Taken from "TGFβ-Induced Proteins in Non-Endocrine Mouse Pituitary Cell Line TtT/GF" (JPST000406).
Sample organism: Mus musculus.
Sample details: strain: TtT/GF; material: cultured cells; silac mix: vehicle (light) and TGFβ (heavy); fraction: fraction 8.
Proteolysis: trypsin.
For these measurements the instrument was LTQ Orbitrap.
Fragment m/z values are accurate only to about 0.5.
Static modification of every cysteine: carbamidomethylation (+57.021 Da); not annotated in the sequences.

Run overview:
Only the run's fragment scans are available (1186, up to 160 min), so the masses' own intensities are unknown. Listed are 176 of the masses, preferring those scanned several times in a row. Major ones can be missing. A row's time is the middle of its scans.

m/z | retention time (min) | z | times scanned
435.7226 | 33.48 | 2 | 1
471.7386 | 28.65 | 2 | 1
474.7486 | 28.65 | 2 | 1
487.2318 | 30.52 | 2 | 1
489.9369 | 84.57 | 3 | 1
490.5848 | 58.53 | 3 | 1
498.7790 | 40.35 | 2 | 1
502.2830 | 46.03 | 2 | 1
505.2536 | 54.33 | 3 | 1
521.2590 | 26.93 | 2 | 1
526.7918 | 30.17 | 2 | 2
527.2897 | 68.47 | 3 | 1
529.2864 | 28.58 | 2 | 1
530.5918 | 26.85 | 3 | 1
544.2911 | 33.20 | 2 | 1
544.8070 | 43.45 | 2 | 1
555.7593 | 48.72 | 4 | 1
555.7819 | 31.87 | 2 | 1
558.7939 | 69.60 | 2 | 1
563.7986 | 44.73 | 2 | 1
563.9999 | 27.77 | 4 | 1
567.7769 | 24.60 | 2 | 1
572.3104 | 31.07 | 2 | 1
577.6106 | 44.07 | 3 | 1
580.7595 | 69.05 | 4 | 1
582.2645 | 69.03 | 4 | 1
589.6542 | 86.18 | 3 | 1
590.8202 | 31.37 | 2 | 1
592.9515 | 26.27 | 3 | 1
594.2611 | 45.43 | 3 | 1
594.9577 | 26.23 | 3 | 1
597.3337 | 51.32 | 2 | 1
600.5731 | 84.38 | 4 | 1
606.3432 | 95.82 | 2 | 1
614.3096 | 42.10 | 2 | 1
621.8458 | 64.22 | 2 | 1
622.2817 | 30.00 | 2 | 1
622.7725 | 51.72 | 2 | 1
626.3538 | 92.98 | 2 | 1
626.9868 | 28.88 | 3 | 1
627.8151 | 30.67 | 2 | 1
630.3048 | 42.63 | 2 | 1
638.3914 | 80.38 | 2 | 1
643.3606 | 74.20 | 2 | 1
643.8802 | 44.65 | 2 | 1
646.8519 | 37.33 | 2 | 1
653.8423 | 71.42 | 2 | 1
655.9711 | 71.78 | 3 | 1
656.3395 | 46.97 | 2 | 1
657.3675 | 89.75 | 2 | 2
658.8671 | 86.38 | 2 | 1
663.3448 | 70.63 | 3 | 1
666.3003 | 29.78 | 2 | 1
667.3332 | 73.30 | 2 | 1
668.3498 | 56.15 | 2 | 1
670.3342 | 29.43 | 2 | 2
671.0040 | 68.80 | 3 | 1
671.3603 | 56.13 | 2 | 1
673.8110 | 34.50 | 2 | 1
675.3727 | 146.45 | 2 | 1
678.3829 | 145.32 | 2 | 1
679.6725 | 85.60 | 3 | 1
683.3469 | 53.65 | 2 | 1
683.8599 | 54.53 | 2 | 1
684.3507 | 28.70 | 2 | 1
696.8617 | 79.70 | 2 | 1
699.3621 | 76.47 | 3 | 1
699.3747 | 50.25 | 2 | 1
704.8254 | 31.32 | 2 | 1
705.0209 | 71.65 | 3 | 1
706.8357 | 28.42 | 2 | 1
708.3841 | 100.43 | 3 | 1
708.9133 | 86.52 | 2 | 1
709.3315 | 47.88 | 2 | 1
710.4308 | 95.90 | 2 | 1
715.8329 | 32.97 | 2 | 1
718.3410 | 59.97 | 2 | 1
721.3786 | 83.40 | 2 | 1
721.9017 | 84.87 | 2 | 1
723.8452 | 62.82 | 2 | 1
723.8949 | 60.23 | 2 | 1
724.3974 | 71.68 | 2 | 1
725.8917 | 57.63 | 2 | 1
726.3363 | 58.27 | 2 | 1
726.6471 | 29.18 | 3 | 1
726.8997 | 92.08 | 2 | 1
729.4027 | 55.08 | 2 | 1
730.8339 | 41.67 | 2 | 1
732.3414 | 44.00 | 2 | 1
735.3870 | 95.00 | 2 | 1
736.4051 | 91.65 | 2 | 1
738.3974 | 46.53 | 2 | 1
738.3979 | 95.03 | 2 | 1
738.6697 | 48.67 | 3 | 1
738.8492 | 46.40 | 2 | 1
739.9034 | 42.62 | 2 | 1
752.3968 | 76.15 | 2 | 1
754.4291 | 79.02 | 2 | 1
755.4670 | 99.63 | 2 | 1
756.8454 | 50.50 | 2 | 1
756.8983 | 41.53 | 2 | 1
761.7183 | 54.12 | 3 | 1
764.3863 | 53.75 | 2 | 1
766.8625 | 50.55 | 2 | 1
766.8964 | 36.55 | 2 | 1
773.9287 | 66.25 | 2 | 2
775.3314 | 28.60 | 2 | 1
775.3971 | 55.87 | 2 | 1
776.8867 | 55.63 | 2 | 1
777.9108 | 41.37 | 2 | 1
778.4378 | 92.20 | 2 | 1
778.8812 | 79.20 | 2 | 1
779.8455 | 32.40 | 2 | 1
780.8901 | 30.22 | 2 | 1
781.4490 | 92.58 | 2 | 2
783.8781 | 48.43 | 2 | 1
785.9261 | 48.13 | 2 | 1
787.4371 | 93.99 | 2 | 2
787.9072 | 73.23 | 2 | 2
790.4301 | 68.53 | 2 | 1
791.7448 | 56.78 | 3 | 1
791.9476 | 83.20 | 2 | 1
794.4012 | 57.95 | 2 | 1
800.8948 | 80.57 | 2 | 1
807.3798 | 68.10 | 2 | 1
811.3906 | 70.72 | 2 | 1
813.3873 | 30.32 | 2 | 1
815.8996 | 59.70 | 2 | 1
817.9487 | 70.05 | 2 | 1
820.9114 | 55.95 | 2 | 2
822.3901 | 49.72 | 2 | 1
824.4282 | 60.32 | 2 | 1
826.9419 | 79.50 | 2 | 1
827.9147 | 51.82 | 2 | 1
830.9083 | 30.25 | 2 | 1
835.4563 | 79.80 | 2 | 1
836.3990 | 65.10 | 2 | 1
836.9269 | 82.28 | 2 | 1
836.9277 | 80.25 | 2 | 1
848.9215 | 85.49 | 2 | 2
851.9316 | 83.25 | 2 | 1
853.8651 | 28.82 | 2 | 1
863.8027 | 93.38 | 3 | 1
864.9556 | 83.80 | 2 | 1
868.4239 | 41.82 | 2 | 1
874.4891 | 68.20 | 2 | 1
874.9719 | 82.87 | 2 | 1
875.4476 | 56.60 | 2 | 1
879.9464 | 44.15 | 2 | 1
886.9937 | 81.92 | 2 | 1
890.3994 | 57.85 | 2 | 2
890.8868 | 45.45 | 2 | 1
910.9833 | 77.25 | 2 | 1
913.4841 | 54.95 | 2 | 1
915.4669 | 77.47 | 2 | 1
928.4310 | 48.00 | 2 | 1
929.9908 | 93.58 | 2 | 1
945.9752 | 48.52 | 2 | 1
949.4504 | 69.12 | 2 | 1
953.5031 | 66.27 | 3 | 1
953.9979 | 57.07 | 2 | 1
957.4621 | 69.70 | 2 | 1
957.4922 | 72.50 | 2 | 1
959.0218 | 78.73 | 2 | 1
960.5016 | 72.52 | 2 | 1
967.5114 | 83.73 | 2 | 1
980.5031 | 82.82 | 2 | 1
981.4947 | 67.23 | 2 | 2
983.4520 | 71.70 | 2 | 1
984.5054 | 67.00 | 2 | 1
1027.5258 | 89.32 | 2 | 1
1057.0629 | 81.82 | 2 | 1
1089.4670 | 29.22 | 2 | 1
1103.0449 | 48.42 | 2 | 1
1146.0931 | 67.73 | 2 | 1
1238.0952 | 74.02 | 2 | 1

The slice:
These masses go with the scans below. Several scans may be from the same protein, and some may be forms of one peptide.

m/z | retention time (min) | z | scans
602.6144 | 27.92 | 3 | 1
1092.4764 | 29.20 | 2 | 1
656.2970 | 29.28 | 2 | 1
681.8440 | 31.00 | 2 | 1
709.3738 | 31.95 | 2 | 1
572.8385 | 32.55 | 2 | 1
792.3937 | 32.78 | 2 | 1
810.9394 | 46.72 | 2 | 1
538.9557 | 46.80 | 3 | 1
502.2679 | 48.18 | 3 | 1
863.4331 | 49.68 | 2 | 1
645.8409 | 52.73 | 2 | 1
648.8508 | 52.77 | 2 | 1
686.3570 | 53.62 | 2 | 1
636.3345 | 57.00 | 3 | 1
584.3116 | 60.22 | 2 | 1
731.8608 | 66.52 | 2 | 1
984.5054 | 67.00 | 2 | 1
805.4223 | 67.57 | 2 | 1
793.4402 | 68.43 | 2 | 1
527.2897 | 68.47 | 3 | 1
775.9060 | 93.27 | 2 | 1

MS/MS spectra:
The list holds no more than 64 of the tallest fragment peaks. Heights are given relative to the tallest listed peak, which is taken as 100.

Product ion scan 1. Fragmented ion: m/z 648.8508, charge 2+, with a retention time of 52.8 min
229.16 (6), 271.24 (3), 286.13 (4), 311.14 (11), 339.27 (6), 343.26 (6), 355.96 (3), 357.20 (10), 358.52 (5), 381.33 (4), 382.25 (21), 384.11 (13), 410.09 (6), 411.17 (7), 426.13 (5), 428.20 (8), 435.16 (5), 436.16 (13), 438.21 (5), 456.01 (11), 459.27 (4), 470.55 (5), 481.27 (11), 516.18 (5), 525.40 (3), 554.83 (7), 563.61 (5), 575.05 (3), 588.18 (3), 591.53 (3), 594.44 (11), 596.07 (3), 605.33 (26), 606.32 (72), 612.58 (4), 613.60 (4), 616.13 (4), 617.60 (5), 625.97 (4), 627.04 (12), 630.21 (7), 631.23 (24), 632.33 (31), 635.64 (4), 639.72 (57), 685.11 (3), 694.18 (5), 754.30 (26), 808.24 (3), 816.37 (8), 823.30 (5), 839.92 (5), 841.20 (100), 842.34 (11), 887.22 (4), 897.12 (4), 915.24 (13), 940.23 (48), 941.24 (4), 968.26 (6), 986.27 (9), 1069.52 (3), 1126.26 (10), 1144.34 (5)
Best hit: LGGEVSCLVAGTK(+6.02)
Posterior probability: 99%
Assignments: y3 at 311.14; b4 at 357.20; y4 at 382.25; a5 at 428.20; b5-H2O at 438.21; b5 at 456.01; y5 at 481.27; y6 at 594.44; p-H2O(2+) at 639.72; b7-H2O at 685.11; y7 at 754.30; b8 at 816.37; y8-H2O at 823.30; y8 at 841.20; y8 iso1 at 842.34; b9 at 915.24; y9 at 940.23; y9 iso1 at 941.24; b10-H2O at 968.26; b10 at 986.27; y10 at 1069.52; y11 or b12-H2O at 1126.26; b12 at 1144.34

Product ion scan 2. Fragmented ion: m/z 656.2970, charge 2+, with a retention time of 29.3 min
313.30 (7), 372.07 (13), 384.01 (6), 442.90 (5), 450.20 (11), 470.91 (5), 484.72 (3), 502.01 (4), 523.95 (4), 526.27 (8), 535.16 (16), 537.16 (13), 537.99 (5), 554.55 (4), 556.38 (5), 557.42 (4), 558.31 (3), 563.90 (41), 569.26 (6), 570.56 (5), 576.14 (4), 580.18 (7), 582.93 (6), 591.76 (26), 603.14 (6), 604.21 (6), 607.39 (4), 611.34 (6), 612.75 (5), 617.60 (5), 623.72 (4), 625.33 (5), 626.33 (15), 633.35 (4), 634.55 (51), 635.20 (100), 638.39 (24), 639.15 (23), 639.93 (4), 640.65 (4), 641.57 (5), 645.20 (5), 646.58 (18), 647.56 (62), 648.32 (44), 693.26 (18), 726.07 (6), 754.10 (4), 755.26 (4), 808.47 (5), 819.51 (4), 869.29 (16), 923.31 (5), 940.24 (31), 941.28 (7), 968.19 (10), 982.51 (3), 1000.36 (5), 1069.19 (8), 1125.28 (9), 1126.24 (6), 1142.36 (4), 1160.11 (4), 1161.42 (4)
Best hit: NAWADNANACAK(+6.02)
Posterior probability: 99%
Assignments: b3 at 372.07; y3 at 384.01; y10(2+) at 563.90; y5 at 569.26; p-H2O(2+) at 647.56; y8 at 869.29; y9-NH3 at 923.31; y9 at 940.24; y9 iso1 at 941.28; b11-NH3 at 1142.36

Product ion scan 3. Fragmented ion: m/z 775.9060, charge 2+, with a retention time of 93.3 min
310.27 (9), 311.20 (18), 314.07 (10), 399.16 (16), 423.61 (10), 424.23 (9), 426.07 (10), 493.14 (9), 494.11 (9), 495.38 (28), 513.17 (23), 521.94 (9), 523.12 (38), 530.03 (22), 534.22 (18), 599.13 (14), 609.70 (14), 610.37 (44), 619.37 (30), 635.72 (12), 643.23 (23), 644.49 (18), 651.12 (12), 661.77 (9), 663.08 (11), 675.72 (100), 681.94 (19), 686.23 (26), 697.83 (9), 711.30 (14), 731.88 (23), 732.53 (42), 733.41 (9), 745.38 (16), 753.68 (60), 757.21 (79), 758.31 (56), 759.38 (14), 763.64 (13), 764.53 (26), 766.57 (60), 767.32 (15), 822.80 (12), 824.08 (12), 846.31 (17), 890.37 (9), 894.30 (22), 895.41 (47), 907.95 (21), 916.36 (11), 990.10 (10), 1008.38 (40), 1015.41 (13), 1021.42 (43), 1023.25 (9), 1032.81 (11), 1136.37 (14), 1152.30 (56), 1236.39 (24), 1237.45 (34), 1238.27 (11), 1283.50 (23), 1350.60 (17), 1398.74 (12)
Best hit: SILTQIDHIMMDK(+6.02)
Posterior probability: 98%
Assignments: b3 at 314.07; y3 at 399.16; y4 at 530.03; y10(2+) at 619.37; y5 at 643.23; y11(2+) at 675.72; y12(2+) at 732.53; p-H2O(2+) at 766.57; b8-H2O at 890.37; y7 at 895.41; y8 at 1008.38; b9 at 1021.42; y9 at 1136.37; y10 at 1237.45; y10 iso1 at 1238.27; b11 at 1283.50; y11 at 1350.60

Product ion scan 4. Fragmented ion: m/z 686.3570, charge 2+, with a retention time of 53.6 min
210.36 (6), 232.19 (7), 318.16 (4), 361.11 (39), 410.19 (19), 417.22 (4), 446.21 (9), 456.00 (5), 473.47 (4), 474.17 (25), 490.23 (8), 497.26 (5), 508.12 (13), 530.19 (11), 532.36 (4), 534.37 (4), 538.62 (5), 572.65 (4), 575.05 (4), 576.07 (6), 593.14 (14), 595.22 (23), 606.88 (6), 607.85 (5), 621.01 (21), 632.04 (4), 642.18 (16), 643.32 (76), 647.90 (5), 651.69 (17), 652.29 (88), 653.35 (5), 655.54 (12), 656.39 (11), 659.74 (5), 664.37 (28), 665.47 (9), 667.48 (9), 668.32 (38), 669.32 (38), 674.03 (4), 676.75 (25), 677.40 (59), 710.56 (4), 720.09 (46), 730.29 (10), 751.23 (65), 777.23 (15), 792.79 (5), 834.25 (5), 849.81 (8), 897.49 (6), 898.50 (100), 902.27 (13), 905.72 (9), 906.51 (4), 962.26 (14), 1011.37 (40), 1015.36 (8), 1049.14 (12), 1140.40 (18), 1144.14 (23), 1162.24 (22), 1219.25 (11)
Best hit: CAEIFVGGQSIGK(+6.02)
Posterior probability: 99%
Assignments: b3 at 361.11; y4 at 410.19; a4 at 446.21; b4-H2O at 456.00; b4 at 474.17; a5 at 593.14; y6 at 595.22; b5 at 621.01; y7 at 652.29; y7 iso1 at 653.35; p-H2O(2+) at 677.40; b6 at 720.09; y8 at 751.23; b7 at 777.23; b8 at 834.25; y9 at 898.50; b9 at 962.26; y10 at 1011.37; b10 at 1049.14; y11 at 1140.40; b11 at 1162.24; b12 at 1219.25

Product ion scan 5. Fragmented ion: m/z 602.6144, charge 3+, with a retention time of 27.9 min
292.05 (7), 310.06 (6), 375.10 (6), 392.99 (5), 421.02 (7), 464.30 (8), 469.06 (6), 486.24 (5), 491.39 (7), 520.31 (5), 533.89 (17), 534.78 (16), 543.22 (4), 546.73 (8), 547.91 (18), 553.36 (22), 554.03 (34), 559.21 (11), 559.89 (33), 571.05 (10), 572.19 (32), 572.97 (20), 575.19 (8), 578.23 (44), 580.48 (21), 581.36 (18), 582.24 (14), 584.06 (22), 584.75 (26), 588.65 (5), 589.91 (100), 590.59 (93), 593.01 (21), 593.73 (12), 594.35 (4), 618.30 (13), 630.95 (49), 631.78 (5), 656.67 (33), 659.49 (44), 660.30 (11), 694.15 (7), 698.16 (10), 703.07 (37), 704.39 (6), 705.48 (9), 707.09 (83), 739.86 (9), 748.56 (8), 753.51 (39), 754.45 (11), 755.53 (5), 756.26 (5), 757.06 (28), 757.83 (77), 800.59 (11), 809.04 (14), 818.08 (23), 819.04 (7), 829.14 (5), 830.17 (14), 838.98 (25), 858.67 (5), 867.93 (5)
Best hit: AGYTTDESSSSSLHTTR(+6.02)
Posterior probability: 99%
Assignments: b3 at 292.05; b4-H2O at 375.10; y4 at 520.31; b12-H2O(2+) at 578.23; y12(2+) at 656.67; y13(2+) at 707.09; y14(2+) at 757.83; y16(2+) at 867.93

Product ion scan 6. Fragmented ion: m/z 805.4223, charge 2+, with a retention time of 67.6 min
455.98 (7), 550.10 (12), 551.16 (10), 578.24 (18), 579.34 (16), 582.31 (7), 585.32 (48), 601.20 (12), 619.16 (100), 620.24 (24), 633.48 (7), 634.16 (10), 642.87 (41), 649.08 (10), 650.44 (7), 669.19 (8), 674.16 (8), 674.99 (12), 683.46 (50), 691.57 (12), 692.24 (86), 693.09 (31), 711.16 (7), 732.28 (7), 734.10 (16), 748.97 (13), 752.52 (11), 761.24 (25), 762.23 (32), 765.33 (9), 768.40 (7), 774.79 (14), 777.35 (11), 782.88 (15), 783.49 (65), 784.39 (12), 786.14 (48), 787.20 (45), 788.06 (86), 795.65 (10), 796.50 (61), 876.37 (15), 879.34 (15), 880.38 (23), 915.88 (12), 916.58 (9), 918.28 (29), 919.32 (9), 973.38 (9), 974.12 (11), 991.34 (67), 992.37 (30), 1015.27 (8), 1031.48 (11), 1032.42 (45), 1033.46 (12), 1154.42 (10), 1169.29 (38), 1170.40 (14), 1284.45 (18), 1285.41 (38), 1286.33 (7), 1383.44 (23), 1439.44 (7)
Best hit: LIVDHNIADYMTAK(+6.02)
Posterior probability: 99%
Assignments: y4 at 455.98; a5 at 550.10; b5 at 578.24; y10(2+) at 585.32; y5-H2O at 601.20; y5 at 619.16; y5 iso1 at 620.24; y11(2+) at 642.87; b6-H2O at 674.16; b6-NH3 at 674.99; b6 at 692.24; b6 iso1 at 693.09; y6 at 734.10; y13(2+) at 748.97; a7 at 777.35; p-H2O(2+) at 796.50; b8 at 876.37; y8 at 918.28; y8 iso1 at 919.32; b9-H2O at 973.38; b9 at 991.34; b9 iso1 at 992.37; y9-NH3 at 1015.27; y9 at 1032.42; y9 iso1 at 1033.46; b10 at 1154.42; y10 at 1169.29; y10 iso1 at 1170.40; y11 at 1284.45; b11 at 1285.41; b11 iso1 at 1286.33; y12 at 1383.44; b13-H2O at 1439.44

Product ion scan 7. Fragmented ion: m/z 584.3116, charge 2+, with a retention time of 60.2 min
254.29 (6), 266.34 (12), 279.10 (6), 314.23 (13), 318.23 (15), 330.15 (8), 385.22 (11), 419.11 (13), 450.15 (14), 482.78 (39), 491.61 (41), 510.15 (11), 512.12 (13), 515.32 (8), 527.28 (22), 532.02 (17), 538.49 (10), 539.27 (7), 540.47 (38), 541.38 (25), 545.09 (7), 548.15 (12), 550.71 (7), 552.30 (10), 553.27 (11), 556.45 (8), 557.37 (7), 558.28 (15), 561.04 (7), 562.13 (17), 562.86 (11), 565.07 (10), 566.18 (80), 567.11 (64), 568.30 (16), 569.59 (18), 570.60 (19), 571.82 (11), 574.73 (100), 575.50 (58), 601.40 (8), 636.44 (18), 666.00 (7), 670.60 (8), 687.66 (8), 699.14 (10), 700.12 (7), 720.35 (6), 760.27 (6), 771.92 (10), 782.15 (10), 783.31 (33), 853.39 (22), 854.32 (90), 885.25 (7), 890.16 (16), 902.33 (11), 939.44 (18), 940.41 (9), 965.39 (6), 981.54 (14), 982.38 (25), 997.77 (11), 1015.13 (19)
Best hit: NAQAM(+15.99)ADALLK(+6.02)
Posterior probability: 99%
Assignments: y4 at 450.15; y9-H2O(2+) at 482.78; y9(2+) at 491.61; y10(2+) at 527.28; b5 at 532.02; y7 at 783.31; y8 at 854.32; b9-NH3 at 885.25; b9 at 902.33; y9-NH3 at 965.39; y9 at 982.38

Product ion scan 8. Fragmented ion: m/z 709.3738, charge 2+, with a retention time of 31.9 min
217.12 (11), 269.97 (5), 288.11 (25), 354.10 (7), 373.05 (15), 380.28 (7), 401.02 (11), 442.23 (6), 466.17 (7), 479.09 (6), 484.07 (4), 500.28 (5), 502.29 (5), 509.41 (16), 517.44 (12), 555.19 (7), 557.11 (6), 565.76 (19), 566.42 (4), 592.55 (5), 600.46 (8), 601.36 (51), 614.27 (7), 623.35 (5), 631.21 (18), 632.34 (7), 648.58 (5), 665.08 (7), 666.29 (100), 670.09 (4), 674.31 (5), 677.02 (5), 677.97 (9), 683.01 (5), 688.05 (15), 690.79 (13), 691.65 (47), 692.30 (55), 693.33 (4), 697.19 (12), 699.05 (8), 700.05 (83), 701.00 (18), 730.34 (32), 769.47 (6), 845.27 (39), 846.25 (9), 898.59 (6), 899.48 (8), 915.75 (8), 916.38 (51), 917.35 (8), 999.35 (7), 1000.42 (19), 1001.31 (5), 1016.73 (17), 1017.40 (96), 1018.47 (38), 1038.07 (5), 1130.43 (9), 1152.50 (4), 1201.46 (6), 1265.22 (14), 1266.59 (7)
Best hit: SEAITADVNHNLK(+6.02)
Posterior probability: 99%
Assignments: b2 at 217.12; b3-H2O at 269.97; b3 at 288.11; a4 at 373.05; y3 at 380.28; b4 at 401.02; b5-H2O at 484.07; b5 at 502.29; y9(2+) at 509.41; y4 at 517.44; b6-H2O at 555.19; y10(2+) at 565.76; y11(2+) at 601.36; y5-NH3 at 614.27; y5 at 631.21; y5 iso1 at 632.34; y12(2+) at 666.29; b7-H2O at 670.09; b7 at 688.05; p-H2O(2+) at 700.05; y6 at 730.34; y7 at 845.27; y7 iso1 at 846.25; y8-NH3 at 899.48; y8 at 916.38; y8 iso1 at 917.35; y9-H2O at 999.35; y9-NH3 at 1000.42; y9-NH3 iso1 at 1001.31; y9 at 1017.40; y9 iso1 at 1018.47; y10 at 1130.43; b11 at 1152.50; y11 at 1201.46

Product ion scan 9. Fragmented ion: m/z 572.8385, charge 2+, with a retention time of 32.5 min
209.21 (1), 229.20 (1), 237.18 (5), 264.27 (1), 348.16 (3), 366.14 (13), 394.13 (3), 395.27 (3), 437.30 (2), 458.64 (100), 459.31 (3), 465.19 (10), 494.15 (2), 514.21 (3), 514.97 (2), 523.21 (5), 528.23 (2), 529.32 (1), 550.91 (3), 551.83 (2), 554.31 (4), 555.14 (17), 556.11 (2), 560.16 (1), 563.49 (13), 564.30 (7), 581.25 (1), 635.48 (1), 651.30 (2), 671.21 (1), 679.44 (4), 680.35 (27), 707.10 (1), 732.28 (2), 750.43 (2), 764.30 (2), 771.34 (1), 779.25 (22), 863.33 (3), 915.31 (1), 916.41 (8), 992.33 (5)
Best hit: VEHVVSVLEK(+6.02)
Posterior probability: 99%
Assignments: b3-H2O at 348.16; b3 at 366.14; a4 at 437.30; y8(2+) at 458.64; b4 at 465.19; y9-H2O(2+) at 514.21; y9(2+) at 523.21; b6 at 651.30; y6 at 680.35; b7 at 750.43; y7 at 779.25; b8 at 863.33; y8 at 916.41; b9 at 992.33

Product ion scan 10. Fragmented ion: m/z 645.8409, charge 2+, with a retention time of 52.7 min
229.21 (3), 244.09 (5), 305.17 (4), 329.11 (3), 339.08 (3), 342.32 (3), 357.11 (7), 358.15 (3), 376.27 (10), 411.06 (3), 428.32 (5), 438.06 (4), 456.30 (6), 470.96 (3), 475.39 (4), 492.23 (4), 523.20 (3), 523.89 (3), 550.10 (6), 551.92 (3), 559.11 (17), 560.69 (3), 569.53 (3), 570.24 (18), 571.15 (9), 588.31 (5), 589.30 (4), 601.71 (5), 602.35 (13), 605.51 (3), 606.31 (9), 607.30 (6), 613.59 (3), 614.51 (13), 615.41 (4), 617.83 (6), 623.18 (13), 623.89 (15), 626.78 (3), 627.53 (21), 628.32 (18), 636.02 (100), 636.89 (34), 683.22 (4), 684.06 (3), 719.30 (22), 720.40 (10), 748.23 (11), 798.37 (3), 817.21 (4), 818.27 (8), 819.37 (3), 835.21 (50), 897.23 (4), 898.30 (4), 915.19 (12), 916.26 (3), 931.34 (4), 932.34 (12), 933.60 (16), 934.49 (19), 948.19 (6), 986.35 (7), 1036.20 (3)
Relative to scan 1, this peptide measures about 6.02 Da lighter. Shared peaks include scan 1's b4, b5, b9 and b10. Shifted by that mass: scan 1's y3 to 305.17, y4 to 376.27, y5 to 475.39, y6 to 588.31, y7 to 748.23.
Best hit: LGGEVSCLVAGTK
Posterior probability: 99%
Assignments: y3 at 305.17; a4 at 329.11; b4-H2O at 339.08; b4 at 357.11; y4 at 376.27; b5-H2O at 438.06; b5 at 456.30; y5 at 475.39; y6-H2O at 570.24; y6-H2O iso1 at 571.15; y6 at 588.31; y7 at 748.23; b8-H2O at 798.37; y8-NH3 at 818.27; y8-NH3 iso1 at 819.37; y8 at 835.21; b9 at 915.19; y9 at 934.49; b10 at 986.35

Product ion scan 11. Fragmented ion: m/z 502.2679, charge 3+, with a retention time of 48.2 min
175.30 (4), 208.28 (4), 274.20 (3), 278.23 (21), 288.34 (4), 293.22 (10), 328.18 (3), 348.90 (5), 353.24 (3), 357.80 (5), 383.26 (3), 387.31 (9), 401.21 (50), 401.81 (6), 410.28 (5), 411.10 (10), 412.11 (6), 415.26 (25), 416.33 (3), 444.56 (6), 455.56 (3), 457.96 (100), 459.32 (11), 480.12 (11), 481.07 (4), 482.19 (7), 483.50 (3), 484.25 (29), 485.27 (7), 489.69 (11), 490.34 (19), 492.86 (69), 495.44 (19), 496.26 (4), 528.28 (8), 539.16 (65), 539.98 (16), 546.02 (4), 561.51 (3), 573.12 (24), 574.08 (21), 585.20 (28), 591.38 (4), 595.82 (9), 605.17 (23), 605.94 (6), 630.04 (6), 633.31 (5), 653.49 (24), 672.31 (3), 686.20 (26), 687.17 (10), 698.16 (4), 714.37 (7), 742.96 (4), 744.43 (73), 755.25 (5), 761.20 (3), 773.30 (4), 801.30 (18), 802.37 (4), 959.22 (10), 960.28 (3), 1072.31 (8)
Best hit: QADLYISEGLHPR(+6.02)
Posterior probability: 99%
Assignments: y3(2+) at 208.28; y2 at 278.23; y5(2+) at 293.22; y6(2+) at 357.80; b7-H2O(2+) at 387.31; y7(2+) at 401.21; b4-NH3 at 411.10; y3 at 415.26; y3 iso1 at 416.33; y8(2+) at 457.96; b9-H2O(2+) at 480.12; b9(2+) at 489.69; y4 at 528.28; y9(2+) at 539.16; b5-H2O at 573.12; y5 at 585.20; b5 at 591.38; y10(2+) at 595.82; b11-H2O(2+) at 605.17; y11(2+) at 653.49; b6-H2O at 686.20; b6-H2O iso1 at 687.17; y6 at 714.37; b7-H2O at 773.30; y7 at 801.30; y7 iso1 at 802.37

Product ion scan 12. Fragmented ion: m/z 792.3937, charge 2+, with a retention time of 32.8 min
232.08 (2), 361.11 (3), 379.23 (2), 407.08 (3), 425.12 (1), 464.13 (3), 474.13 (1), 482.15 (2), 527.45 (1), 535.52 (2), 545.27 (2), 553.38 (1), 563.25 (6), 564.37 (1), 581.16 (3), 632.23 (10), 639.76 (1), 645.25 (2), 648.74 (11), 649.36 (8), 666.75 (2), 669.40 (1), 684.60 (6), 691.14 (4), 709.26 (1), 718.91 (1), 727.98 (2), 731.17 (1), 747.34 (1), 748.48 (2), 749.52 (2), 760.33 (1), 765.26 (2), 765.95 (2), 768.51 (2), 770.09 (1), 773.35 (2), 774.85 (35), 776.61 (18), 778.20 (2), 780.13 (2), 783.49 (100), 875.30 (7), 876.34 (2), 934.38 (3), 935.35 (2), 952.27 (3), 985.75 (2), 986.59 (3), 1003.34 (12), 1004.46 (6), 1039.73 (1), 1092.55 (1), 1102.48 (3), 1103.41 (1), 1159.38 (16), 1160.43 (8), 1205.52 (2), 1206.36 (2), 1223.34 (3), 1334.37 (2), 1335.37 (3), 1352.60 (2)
Best hit: ESAHGVQSGVSAIEGR
Posterior probability: 99%
Assignments: y3 at 361.11; b4-H2O at 407.08; b5-H2O at 464.13; y4 at 474.13; b6-H2O at 563.25; b6-H2O iso1 at 564.37; b6 at 581.16; y6 at 632.23; y13(2+) at 648.74; b7-H2O at 691.14; y15(2+) at 727.98; p-H2O(2+) at 783.49; y9 at 875.30; y9 iso1 at 876.34; b10-H2O at 934.38; b10 at 952.27; y10 at 1003.34; y10 iso1 at 1004.46; y11 at 1102.48; y11 iso1 at 1103.41; y12 at 1159.38; y12 iso1 at 1160.43; b13-NH3 at 1206.36; b13 at 1223.34; b14-NH3 at 1335.37

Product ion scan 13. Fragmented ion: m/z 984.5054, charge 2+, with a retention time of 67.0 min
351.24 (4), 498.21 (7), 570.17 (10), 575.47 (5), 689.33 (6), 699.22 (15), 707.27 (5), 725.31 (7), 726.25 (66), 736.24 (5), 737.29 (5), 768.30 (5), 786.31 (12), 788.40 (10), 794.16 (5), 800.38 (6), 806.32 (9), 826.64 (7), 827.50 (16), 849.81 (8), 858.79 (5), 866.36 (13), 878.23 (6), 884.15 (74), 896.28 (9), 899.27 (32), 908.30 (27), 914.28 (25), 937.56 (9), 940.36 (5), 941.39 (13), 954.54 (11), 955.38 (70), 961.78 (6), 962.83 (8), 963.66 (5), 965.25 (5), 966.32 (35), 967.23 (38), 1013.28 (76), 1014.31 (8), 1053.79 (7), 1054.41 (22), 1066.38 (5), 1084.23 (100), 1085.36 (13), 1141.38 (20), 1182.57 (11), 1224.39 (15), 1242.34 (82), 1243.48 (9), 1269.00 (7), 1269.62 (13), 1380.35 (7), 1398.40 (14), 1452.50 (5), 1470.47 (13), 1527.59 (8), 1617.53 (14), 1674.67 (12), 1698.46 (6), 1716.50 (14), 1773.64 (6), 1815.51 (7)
Best hit: GHVFEESQVAGTPMFVVK(+6.02)
Posterior probability: 99%
Assignments: y3 at 351.24; y4 at 498.21; b5 at 570.17; b6 at 699.22; y6 at 726.25; b7-H2O at 768.30; b7 at 786.31; y7 at 827.50; b16(2+) at 858.79; y8-H2O at 866.36; y16-H2O(2+) at 878.23; y8 at 884.15; b8-H2O at 896.28; b17(2+) at 908.30; b8 at 914.28; y9 at 955.38; b9 at 1013.28; b9 iso1 at 1014.31; y10 at 1054.41; b10-H2O at 1066.38; b10 at 1084.23; b10 iso1 at 1085.36; b11 at 1141.38; y11 at 1182.57; b12-H2O at 1224.39; b12 at 1242.34; b12 iso1 at 1243.48; y12 at 1269.62; y13 at 1398.40; b14-H2O at 1452.50; b14 at 1470.47; y14 at 1527.59; b15 at 1617.53; y15 at 1674.67; b16-H2O at 1698.46; b16 at 1716.50; y16 at 1773.64; b17 at 1815.51

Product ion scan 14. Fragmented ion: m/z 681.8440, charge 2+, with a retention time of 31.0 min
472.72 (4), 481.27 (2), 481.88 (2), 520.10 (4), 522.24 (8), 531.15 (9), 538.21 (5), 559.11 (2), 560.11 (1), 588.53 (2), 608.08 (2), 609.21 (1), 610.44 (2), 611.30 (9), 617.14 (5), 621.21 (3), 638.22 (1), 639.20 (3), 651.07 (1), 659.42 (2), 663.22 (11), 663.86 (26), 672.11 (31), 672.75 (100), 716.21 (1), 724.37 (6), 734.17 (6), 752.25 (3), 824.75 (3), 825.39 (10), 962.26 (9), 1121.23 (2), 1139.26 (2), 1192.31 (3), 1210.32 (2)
Best hit: EGDVHTLGCGIAK(+6.02)
Posterior probability: 99%
Assignments: y9-H2O(2+) at 472.72; y9(2+) at 481.88; b5-H2O at 520.10; y10-H2O(2+) at 522.24; y10(2+) at 531.15; b5 at 538.21; y6 at 611.30; b6-H2O at 621.21; b6 at 639.20; p-H2O(2+) at 672.75; y7 at 724.37; b7-H2O at 734.17; b7 at 752.25; y8 at 825.39; y9 at 962.26

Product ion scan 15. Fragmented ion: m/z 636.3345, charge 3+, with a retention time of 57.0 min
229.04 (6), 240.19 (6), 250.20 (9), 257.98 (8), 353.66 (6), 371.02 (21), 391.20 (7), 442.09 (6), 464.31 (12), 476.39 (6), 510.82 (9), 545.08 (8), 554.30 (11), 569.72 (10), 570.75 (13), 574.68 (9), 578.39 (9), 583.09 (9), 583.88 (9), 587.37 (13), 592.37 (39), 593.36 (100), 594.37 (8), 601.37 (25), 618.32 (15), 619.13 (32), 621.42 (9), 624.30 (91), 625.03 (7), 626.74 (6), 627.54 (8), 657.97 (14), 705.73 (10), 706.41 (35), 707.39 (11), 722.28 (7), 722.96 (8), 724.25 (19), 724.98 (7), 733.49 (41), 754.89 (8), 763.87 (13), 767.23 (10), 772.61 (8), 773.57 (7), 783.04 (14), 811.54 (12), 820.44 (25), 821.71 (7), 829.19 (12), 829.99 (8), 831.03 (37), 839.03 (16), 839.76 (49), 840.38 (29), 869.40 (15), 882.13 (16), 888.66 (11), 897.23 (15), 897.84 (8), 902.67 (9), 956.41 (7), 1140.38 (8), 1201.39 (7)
Best hit: LDNVSHTPSSYIETLPK(+6.02)
Posterior probability: 99%
Assignments: b2 at 229.04; y2 at 250.20; y6(2+) at 353.66; b4 at 442.09; y4 at 464.31; b9(2+) at 476.39; b10-H2O(2+) at 510.82; y10(2+) at 570.75; b11-H2O(2+) at 592.37; y5 at 593.36; y5 iso1 at 594.37; b11(2+) at 601.37; y11(2+) at 621.42; b12(2+) at 657.97; y6 at 706.41; y6 iso1 at 707.39; b13(2+) at 722.28; y13(2+) at 733.49; b14-H2O(2+) at 763.87; b7 at 767.23; y14(2+) at 783.04; b15-H2O(2+) at 820.44; y15-H2O(2+) at 831.03; y15(2+) at 839.76; y7 at 869.40; y16-H2O(2+) at 888.66; y16(2+) at 897.84; y8 at 956.41; b11 at 1201.39

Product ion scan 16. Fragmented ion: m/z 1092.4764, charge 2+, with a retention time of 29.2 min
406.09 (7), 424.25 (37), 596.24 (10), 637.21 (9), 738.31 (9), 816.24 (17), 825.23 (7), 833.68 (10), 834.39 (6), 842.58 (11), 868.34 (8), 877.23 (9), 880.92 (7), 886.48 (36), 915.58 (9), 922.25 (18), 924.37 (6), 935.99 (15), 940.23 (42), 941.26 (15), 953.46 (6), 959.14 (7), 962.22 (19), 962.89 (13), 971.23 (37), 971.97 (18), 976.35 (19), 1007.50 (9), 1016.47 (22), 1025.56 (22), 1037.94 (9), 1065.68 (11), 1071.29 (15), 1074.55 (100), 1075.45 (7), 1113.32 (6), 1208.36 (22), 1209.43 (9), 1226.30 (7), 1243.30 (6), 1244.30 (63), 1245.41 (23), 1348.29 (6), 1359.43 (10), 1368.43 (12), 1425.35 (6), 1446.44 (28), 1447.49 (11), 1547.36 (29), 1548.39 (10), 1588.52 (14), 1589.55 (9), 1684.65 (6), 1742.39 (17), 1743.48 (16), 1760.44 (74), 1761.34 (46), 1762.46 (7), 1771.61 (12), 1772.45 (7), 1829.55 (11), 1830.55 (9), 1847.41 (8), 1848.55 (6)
Best hit: LEAVSHTSDMHCGYGDSPSK(+6.02)
Posterior probability: 99%
Assignments: y4-H2O at 406.09; y4 at 424.25; y6 at 596.24; b6 at 637.21; b7 at 738.31; y8 at 816.24; b8 at 825.23; y15-H2O(2+) at 833.68; y16-H2O(2+) at 877.23; b16(2+) at 880.92; y16(2+) at 886.48; b9-H2O at 922.25; b17(2+) at 924.37; y17(2+) at 935.99; b9 at 940.23; b9 iso1 at 941.26; y9-NH3 at 959.14; y18-H2O(2+) at 962.22; y18(2+) at 971.23; y9 at 976.35; b19(2+) at 1016.47; b10 at 1071.29; y10 at 1113.32; b11 at 1208.36; b11 iso1 at 1209.43; y11-H2O at 1226.30; y11 at 1244.30; y11 iso1 at 1245.41; y12 at 1359.43; b12 at 1368.43; b13 at 1425.35; y13 at 1446.44; y13 iso1 at 1447.49; y14 at 1547.36; y14 iso1 at 1548.39; b14 at 1588.52; b14 iso1 at 1589.55; y15 at 1684.65; b16 at 1760.44; b16 iso1 at 1761.34; y16 at 1771.61; y16 iso1 at 1772.45; b17-H2O at 1829.55; b17-H2O iso1 at 1830.55

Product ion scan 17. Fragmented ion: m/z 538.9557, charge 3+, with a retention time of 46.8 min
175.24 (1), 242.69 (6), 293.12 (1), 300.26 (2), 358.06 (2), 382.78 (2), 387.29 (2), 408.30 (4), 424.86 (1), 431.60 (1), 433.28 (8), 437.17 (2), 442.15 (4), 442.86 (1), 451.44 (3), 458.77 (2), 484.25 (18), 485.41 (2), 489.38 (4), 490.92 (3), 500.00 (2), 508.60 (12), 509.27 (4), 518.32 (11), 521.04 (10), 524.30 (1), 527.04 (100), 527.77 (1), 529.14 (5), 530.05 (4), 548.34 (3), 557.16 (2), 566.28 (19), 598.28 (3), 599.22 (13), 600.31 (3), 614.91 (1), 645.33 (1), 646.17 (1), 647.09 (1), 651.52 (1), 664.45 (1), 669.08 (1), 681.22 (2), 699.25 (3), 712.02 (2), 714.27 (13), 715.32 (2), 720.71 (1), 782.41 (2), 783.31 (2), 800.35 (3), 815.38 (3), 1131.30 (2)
Best hit: IFHTVTTTDDPVIR
Posterior probability: 99%
Assignments: y4(2+) at 242.69; y3 at 387.29; y7(2+) at 408.30; b8-H2O(2+) at 442.15; y8(2+) at 458.77; y4 at 484.25; y4 iso1 at 485.41; b9(2+) at 508.60; b10-H2O(2+) at 557.16; b10(2+) at 566.28; b5 at 598.28; y5 at 599.22; b6 at 699.25; y6 at 714.27; y6 iso1 at 715.32; b7 at 800.35; y7 at 815.38

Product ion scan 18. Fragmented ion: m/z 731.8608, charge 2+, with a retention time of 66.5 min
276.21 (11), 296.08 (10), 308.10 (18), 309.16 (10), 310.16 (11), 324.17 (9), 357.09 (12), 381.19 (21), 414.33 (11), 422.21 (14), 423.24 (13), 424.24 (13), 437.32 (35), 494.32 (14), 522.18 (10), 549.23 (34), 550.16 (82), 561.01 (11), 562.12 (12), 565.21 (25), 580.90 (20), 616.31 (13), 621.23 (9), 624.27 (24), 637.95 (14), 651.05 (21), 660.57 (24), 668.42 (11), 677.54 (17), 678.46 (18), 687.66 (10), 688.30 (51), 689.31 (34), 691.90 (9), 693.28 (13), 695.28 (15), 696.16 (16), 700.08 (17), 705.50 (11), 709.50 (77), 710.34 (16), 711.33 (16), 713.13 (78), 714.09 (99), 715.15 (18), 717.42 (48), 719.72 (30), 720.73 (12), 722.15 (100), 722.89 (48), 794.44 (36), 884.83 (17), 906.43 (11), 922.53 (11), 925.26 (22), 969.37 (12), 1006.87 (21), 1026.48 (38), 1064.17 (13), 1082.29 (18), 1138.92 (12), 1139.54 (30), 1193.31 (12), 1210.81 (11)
Best hit: CYLTMTQALEAR(+6.02)
Posterior probability: 99%
Assignments: a2 at 296.08; b2 at 324.17; y3 at 381.19; b3 at 437.32; y4 at 494.32; y5 at 565.21; y6 at 693.28; p-H2O(2+) at 722.89; y7 at 794.44; b8 at 969.37; y9 at 1026.48; y10 at 1139.54

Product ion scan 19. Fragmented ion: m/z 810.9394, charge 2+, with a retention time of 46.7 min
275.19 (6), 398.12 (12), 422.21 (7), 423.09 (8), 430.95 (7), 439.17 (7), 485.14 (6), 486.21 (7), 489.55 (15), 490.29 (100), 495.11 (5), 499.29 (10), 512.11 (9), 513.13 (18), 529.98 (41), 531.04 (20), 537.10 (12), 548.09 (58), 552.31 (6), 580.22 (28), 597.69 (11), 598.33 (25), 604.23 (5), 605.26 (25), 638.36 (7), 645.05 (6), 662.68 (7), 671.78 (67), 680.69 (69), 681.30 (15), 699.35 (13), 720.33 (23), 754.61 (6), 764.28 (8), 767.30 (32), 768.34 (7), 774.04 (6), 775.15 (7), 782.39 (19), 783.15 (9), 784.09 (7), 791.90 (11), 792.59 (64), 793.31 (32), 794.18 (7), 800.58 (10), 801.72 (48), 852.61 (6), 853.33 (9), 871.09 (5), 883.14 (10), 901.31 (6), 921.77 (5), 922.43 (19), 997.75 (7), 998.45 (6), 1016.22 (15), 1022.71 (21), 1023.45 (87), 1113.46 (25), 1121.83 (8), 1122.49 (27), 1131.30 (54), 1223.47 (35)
Relative to scan 17, the neutral mass is about 6.02 Da heavier. Recurring here: that scan's b5 and b6. Moved by the same mass: scan 17's y4 to 490.29, y5 to 605.26, y6 to 720.33.
Best hit: IFHTVTTTDDPVIR(+6.02)
Posterior probability: 99%
Assignments: b3 at 398.12; y4 at 490.29; b4 at 499.29; y9(2+) at 512.11; b5-H2O at 580.22; b5 at 598.33; y5 at 605.26; y12(2+) at 680.69; b6-H2O at 681.30; b6 at 699.35; y6 at 720.33; b7-H2O at 782.39; p-H2O(2+) at 801.72; b8 at 901.31; y8 at 922.43; b9-H2O at 998.45; y9 at 1023.45; b10-H2O at 1113.46; y10 at 1122.49; b10 at 1131.30; y11 at 1223.47

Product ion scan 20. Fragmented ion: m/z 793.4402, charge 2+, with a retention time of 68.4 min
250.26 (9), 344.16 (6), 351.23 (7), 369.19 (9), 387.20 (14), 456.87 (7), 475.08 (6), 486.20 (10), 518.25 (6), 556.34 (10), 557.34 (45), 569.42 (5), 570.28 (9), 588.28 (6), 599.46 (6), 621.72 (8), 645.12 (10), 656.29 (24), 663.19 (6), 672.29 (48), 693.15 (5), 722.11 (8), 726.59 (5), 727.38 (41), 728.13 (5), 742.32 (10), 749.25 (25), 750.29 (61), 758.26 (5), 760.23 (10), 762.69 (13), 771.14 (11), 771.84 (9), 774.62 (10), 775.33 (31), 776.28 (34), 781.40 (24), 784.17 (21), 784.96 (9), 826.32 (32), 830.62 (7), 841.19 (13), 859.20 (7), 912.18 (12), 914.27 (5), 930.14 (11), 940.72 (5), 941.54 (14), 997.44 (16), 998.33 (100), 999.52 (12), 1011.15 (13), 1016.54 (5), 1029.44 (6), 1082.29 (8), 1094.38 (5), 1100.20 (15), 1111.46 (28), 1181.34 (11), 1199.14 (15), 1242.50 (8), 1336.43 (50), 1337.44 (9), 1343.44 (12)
Best hit: IETMLGDVAVAVHPK(+6.02)
Posterior probability: 99%
Assignments: b3 at 344.16; y3-H2O at 369.19; y3 at 387.20; b4-H2O at 456.87; b4 at 475.08; y4 at 486.20; y11(2+) at 556.34; y5 at 557.34; b5-H2O at 570.28; b5 at 588.28; y12(2+) at 621.72; b6 at 645.12; y6 at 656.29; y13-H2O(2+) at 663.19; y13(2+) at 672.29; y7 at 727.38; b7 at 760.23; p-H2O(2+) at 784.17; y8 at 826.32; b8-H2O at 841.19; b8 at 859.20; b9-H2O at 912.18; b9 at 930.14; y9 at 941.54; y10 at 998.33; y10 iso1 at 999.52; b10 at 1029.44; b11-H2O at 1082.29; y11-NH3 at 1094.38; b11 at 1100.20; y11 at 1111.46; b12-H2O at 1181.34; y12 at 1242.50; b13 at 1336.43; b13 iso1 at 1337.44; y13 at 1343.44

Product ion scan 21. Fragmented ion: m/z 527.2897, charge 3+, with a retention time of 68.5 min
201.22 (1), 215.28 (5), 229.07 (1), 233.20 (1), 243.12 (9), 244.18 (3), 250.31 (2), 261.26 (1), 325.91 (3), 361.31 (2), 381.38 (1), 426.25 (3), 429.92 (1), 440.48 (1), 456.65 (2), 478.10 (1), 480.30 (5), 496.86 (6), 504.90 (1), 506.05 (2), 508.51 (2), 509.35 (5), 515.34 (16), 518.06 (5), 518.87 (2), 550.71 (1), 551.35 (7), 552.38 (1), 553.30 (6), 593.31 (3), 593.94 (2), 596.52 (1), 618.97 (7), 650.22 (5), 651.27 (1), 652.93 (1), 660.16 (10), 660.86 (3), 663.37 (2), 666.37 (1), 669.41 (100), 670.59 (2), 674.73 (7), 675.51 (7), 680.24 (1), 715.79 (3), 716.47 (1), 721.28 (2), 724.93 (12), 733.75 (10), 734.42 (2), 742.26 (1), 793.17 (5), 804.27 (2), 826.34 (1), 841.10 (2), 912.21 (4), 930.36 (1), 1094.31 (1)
Against scan 20, this peptide measures about 6.02 Da lighter. Moved by the same mass, divided by the ion's charge: that scan's y4 to 480.30, y5 to 551.35, y11(2+) to 553.30, y12(2+) to 618.97, y13(2+) to 669.41.
Best hit: IETMLGDVAVAVHPK
Posterior probability: 99%
Assignments: b2 at 243.12; y4 at 480.30; y10(2+) at 496.86; b10(2+) at 515.34; y5 at 551.35; y5 iso1 at 552.38; y11(2+) at 553.30; y12(2+) at 618.97; b13-H2O(2+) or y13-H2O(2+) at 660.16; y13(2+) at 669.41; y14-H2O(2+) at 724.93; y14(2+) at 733.75

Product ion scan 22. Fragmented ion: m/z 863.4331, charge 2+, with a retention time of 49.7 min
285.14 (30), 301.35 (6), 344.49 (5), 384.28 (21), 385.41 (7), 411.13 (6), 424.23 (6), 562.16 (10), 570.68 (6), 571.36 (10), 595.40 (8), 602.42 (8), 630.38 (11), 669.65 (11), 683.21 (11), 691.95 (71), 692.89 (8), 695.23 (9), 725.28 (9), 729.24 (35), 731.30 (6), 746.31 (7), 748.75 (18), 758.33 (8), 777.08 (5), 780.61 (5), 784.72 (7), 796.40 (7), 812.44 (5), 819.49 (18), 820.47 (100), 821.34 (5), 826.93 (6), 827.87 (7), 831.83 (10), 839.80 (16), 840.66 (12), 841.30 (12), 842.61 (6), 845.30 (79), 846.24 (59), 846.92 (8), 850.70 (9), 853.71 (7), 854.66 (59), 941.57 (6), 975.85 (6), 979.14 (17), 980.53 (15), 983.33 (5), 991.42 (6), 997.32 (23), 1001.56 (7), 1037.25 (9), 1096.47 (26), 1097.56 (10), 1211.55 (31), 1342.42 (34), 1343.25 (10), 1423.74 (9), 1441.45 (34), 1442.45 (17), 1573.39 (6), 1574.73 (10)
Best hit: FHVMDVQGSTEASAIK(+6.02)
Posterior probability: 99%
Assignments: b2 at 285.14; b3 at 384.28; b3 iso1 at 385.41; y4 at 424.23; b5 at 630.38; b13(2+) at 695.23; y7 at 725.28; b6 at 729.24; y8 at 812.44; p-H2O(2+) at 854.66; y10-NH3 at 980.53; b9-H2O at 983.33; y10 at 997.32; b9 at 1001.56; y11 at 1096.47; y11 iso1 at 1097.56; y12 at 1211.55; y13 at 1342.42; y13 iso1 at 1343.25; y14-H2O at 1423.74; y14 at 1441.45; y14 iso1 at 1442.45

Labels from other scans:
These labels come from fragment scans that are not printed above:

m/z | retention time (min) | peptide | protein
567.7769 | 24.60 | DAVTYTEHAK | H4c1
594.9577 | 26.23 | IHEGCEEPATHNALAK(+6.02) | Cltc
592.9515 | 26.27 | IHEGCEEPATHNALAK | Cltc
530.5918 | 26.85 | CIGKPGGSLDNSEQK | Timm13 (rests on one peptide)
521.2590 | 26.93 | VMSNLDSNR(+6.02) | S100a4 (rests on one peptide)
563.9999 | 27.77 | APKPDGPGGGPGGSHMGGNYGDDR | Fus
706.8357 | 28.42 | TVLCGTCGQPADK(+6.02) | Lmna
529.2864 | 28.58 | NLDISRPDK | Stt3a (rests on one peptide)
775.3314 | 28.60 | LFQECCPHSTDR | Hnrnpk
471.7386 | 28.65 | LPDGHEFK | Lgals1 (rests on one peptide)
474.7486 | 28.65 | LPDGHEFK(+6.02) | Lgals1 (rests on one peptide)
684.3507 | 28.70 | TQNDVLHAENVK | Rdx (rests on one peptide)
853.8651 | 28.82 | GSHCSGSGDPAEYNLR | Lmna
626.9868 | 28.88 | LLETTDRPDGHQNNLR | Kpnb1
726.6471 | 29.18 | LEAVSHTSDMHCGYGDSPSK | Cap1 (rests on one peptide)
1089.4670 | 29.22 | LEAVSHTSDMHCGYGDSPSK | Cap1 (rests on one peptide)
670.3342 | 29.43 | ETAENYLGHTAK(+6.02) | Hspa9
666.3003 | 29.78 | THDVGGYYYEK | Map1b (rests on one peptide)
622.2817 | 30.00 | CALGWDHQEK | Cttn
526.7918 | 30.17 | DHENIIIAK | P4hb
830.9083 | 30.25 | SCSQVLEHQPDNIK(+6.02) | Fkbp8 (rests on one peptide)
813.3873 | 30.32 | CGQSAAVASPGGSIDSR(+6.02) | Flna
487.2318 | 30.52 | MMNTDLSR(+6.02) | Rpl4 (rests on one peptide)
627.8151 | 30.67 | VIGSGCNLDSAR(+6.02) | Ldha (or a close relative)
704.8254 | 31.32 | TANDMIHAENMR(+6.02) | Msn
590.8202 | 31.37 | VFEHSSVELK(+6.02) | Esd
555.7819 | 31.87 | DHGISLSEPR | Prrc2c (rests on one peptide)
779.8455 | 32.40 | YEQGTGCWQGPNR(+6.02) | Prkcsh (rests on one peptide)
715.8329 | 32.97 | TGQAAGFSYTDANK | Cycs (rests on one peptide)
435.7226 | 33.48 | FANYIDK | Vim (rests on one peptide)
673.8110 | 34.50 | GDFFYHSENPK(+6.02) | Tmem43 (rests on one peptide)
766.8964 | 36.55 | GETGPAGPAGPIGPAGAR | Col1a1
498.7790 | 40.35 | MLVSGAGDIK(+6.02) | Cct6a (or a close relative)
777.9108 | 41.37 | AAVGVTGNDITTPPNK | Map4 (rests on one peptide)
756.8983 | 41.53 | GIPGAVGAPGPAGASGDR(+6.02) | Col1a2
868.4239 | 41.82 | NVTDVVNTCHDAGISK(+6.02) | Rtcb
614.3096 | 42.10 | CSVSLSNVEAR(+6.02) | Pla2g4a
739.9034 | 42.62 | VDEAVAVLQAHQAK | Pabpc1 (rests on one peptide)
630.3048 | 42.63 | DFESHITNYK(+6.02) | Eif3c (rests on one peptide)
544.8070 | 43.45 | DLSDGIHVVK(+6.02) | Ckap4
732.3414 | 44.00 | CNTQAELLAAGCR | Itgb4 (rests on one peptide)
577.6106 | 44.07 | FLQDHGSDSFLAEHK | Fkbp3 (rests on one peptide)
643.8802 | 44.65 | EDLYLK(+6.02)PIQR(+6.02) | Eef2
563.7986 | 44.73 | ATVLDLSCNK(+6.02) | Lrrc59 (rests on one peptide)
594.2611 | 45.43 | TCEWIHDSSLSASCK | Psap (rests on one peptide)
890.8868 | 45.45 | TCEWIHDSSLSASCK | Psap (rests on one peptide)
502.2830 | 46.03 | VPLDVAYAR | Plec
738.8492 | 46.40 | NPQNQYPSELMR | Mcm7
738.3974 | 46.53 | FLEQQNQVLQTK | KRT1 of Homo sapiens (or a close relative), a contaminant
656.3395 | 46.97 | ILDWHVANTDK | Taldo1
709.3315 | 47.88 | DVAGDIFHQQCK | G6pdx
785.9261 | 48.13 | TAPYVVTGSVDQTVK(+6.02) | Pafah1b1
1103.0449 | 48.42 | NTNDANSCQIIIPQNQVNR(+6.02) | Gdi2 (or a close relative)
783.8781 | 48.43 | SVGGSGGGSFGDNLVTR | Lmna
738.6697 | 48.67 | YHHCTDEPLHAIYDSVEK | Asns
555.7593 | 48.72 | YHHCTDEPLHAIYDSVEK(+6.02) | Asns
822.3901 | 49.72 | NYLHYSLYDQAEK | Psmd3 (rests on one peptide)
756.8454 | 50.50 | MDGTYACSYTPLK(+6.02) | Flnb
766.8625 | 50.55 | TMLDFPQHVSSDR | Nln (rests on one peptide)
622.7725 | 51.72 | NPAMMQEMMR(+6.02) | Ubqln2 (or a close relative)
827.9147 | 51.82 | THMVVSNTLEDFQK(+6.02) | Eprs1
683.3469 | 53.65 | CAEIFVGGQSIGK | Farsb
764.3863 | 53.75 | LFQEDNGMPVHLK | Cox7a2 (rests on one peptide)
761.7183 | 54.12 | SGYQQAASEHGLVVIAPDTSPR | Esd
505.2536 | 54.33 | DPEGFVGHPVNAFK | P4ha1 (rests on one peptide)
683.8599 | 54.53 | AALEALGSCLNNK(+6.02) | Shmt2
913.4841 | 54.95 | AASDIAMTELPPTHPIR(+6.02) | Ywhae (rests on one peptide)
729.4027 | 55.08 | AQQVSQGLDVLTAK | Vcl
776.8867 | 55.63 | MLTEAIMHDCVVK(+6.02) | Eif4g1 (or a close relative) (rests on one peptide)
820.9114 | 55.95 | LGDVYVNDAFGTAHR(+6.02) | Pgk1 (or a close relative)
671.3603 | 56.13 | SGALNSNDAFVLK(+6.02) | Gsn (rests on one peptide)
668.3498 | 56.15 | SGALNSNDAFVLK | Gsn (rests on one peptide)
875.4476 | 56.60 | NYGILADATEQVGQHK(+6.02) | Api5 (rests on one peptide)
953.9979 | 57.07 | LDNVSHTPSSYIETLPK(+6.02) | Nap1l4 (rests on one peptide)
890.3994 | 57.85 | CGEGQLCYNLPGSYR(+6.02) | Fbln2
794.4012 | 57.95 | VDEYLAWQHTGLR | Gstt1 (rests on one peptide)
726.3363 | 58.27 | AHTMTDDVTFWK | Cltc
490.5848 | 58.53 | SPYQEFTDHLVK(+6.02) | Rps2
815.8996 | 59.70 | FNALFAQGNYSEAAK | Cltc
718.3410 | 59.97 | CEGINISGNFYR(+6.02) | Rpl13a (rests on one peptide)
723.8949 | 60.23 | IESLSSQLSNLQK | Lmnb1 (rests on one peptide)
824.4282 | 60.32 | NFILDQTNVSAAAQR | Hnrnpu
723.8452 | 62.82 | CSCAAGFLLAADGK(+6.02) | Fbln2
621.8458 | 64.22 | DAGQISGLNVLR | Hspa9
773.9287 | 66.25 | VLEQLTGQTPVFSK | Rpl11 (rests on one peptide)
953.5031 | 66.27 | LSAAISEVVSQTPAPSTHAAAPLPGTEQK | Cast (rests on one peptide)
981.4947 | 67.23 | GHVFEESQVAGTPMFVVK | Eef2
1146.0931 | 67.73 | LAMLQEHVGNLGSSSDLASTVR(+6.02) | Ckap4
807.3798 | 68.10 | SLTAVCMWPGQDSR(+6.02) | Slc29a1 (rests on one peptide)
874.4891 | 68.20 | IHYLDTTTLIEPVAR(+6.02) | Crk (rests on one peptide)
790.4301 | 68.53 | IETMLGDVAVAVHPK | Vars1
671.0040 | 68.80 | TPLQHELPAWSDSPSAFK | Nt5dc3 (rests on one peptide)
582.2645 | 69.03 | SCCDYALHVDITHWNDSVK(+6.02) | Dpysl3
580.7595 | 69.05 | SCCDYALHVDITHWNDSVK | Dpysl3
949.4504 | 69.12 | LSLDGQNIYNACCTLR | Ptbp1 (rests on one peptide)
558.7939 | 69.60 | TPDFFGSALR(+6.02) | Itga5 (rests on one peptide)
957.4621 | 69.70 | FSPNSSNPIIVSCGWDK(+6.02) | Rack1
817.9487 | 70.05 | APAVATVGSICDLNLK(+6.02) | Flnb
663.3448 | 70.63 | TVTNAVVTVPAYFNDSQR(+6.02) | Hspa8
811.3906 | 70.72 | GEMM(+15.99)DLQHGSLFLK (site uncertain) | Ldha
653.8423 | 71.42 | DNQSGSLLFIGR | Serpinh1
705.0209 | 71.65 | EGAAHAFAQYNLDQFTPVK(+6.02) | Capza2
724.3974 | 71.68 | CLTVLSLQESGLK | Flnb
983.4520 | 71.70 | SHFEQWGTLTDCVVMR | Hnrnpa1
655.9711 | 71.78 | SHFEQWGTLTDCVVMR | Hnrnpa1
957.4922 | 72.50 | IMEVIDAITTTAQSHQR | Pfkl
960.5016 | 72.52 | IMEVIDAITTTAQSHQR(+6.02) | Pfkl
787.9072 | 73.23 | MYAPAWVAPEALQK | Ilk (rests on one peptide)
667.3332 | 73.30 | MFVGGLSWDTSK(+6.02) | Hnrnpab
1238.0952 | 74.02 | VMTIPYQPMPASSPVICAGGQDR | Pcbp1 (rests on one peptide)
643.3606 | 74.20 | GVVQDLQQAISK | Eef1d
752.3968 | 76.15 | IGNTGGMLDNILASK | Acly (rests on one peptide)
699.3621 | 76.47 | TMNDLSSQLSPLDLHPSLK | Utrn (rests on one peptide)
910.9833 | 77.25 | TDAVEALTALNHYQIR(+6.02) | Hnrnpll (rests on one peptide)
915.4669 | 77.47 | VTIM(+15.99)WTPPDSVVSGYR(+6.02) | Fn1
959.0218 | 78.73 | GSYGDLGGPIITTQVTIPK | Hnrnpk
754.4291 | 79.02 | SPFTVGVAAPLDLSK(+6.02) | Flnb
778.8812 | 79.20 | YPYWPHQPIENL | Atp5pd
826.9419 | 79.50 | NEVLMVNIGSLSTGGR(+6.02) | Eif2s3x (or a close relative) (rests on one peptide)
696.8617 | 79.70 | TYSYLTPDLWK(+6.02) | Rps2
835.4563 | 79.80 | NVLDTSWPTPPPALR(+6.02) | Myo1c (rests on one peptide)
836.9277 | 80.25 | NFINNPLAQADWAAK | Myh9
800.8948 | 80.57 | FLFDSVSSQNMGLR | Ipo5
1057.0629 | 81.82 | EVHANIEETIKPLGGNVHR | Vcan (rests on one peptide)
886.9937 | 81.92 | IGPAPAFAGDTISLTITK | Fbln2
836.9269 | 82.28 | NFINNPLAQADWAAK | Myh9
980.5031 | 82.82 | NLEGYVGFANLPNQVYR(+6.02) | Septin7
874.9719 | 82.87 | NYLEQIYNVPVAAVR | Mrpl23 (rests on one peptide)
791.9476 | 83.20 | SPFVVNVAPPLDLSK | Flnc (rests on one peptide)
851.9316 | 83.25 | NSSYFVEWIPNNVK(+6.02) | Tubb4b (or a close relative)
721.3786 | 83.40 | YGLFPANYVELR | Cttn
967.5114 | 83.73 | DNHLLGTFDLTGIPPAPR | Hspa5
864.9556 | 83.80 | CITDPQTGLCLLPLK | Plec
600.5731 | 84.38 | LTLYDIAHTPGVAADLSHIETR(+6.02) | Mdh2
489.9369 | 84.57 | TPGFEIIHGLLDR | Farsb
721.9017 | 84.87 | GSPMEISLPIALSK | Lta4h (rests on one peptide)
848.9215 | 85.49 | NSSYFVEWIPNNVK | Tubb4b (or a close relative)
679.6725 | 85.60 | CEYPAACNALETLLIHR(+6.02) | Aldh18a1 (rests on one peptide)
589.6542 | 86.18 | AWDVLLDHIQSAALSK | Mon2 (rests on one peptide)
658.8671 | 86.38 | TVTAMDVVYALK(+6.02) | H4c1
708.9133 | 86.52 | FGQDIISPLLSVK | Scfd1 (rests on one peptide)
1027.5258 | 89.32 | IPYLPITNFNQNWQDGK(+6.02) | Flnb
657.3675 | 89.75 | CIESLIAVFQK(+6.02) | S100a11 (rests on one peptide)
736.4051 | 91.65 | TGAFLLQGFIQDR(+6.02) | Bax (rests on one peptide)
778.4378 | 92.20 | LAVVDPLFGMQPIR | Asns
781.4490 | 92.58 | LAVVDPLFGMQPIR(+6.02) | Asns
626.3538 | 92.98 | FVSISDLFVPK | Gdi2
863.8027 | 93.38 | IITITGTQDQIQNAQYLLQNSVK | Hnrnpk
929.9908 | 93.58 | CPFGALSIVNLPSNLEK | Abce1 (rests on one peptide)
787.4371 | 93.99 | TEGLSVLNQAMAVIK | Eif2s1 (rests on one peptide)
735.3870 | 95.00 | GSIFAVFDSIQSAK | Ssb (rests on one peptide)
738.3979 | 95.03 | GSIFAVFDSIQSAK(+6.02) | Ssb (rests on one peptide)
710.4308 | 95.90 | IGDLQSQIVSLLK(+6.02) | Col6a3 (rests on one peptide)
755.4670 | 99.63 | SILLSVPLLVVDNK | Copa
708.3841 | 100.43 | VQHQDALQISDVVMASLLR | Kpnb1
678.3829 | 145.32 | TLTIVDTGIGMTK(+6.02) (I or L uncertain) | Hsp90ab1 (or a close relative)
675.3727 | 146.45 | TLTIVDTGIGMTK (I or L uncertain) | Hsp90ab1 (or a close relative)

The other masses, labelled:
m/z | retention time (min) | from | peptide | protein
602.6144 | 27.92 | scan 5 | AGYTTDESSSSSLHTTR(+6.02) | Fxr2
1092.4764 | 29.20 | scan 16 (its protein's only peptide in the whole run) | LEAVSHTSDMHCGYGDSPSK(+6.02) | Cap1 (rests on one peptide)
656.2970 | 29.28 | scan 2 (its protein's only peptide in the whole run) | NAWADNANACAK(+6.02) | Sacm1l (rests on one peptide)
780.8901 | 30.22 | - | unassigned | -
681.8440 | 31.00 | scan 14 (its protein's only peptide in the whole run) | EGDVHTLGCGIAK(+6.02) | Itgav (rests on one peptide)
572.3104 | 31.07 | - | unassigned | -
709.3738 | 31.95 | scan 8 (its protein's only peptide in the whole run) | SEAITADVNHNLK(+6.02) | Uap1 (rests on one peptide)
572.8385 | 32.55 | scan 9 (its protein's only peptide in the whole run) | VEHVVSVLEK(+6.02) | Uggt1 (rests on one peptide)
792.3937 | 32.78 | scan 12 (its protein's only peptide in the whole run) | ESAHGVQSGVSAIEGR | Emilin2 (rests on one peptide)
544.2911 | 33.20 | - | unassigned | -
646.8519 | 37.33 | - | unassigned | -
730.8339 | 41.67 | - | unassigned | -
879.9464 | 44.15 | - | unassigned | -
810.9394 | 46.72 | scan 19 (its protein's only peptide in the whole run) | IFHTVTTTDDPVIR(+6.02) | Eif3d (rests on one peptide)
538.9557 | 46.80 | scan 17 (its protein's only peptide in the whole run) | IFHTVTTTDDPVIR | Eif3d (rests on one peptide)
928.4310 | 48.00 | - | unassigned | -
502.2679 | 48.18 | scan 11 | QADLYISEGLHPR(+6.02) | Cct6a (or a close relative)
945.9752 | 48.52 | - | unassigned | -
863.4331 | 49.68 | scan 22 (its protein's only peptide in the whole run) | FHVMDVQGSTEASAIK(+6.02) | Pdia4 (rests on one peptide)
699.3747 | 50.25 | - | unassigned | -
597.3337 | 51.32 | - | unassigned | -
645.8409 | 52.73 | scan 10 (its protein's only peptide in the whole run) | LGGEVSCLVAGTK | Etfa (rests on one peptide)
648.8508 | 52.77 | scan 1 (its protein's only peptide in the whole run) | LGGEVSCLVAGTK(+6.02) | Etfa (rests on one peptide)
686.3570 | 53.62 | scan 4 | CAEIFVGGQSIGK(+6.02) | Farsb
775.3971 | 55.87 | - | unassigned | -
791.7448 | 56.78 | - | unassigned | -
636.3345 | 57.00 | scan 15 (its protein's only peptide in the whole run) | LDNVSHTPSSYIETLPK(+6.02) | Nap1l4 (rests on one peptide)
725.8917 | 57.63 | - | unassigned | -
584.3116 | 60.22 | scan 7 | NAQAM(+15.99)ADALLK(+6.02) | Shmt2
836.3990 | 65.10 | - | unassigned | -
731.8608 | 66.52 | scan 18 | CYLTMTQALEAR(+6.02) | Dync1h1
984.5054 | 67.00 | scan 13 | GHVFEESQVAGTPMFVVK(+6.02) | Eef2
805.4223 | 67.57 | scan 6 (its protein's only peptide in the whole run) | LIVDHNIADYMTAK(+6.02) | Prpf8 (rests on one peptide)
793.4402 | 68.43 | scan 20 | IETMLGDVAVAVHPK(+6.02) | Vars1
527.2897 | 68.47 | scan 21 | IETMLGDVAVAVHPK | Vars1
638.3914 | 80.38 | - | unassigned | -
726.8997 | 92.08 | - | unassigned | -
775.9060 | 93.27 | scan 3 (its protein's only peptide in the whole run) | SILTQIDHIMMDK(+6.02) | Aatf (rests on one peptide)
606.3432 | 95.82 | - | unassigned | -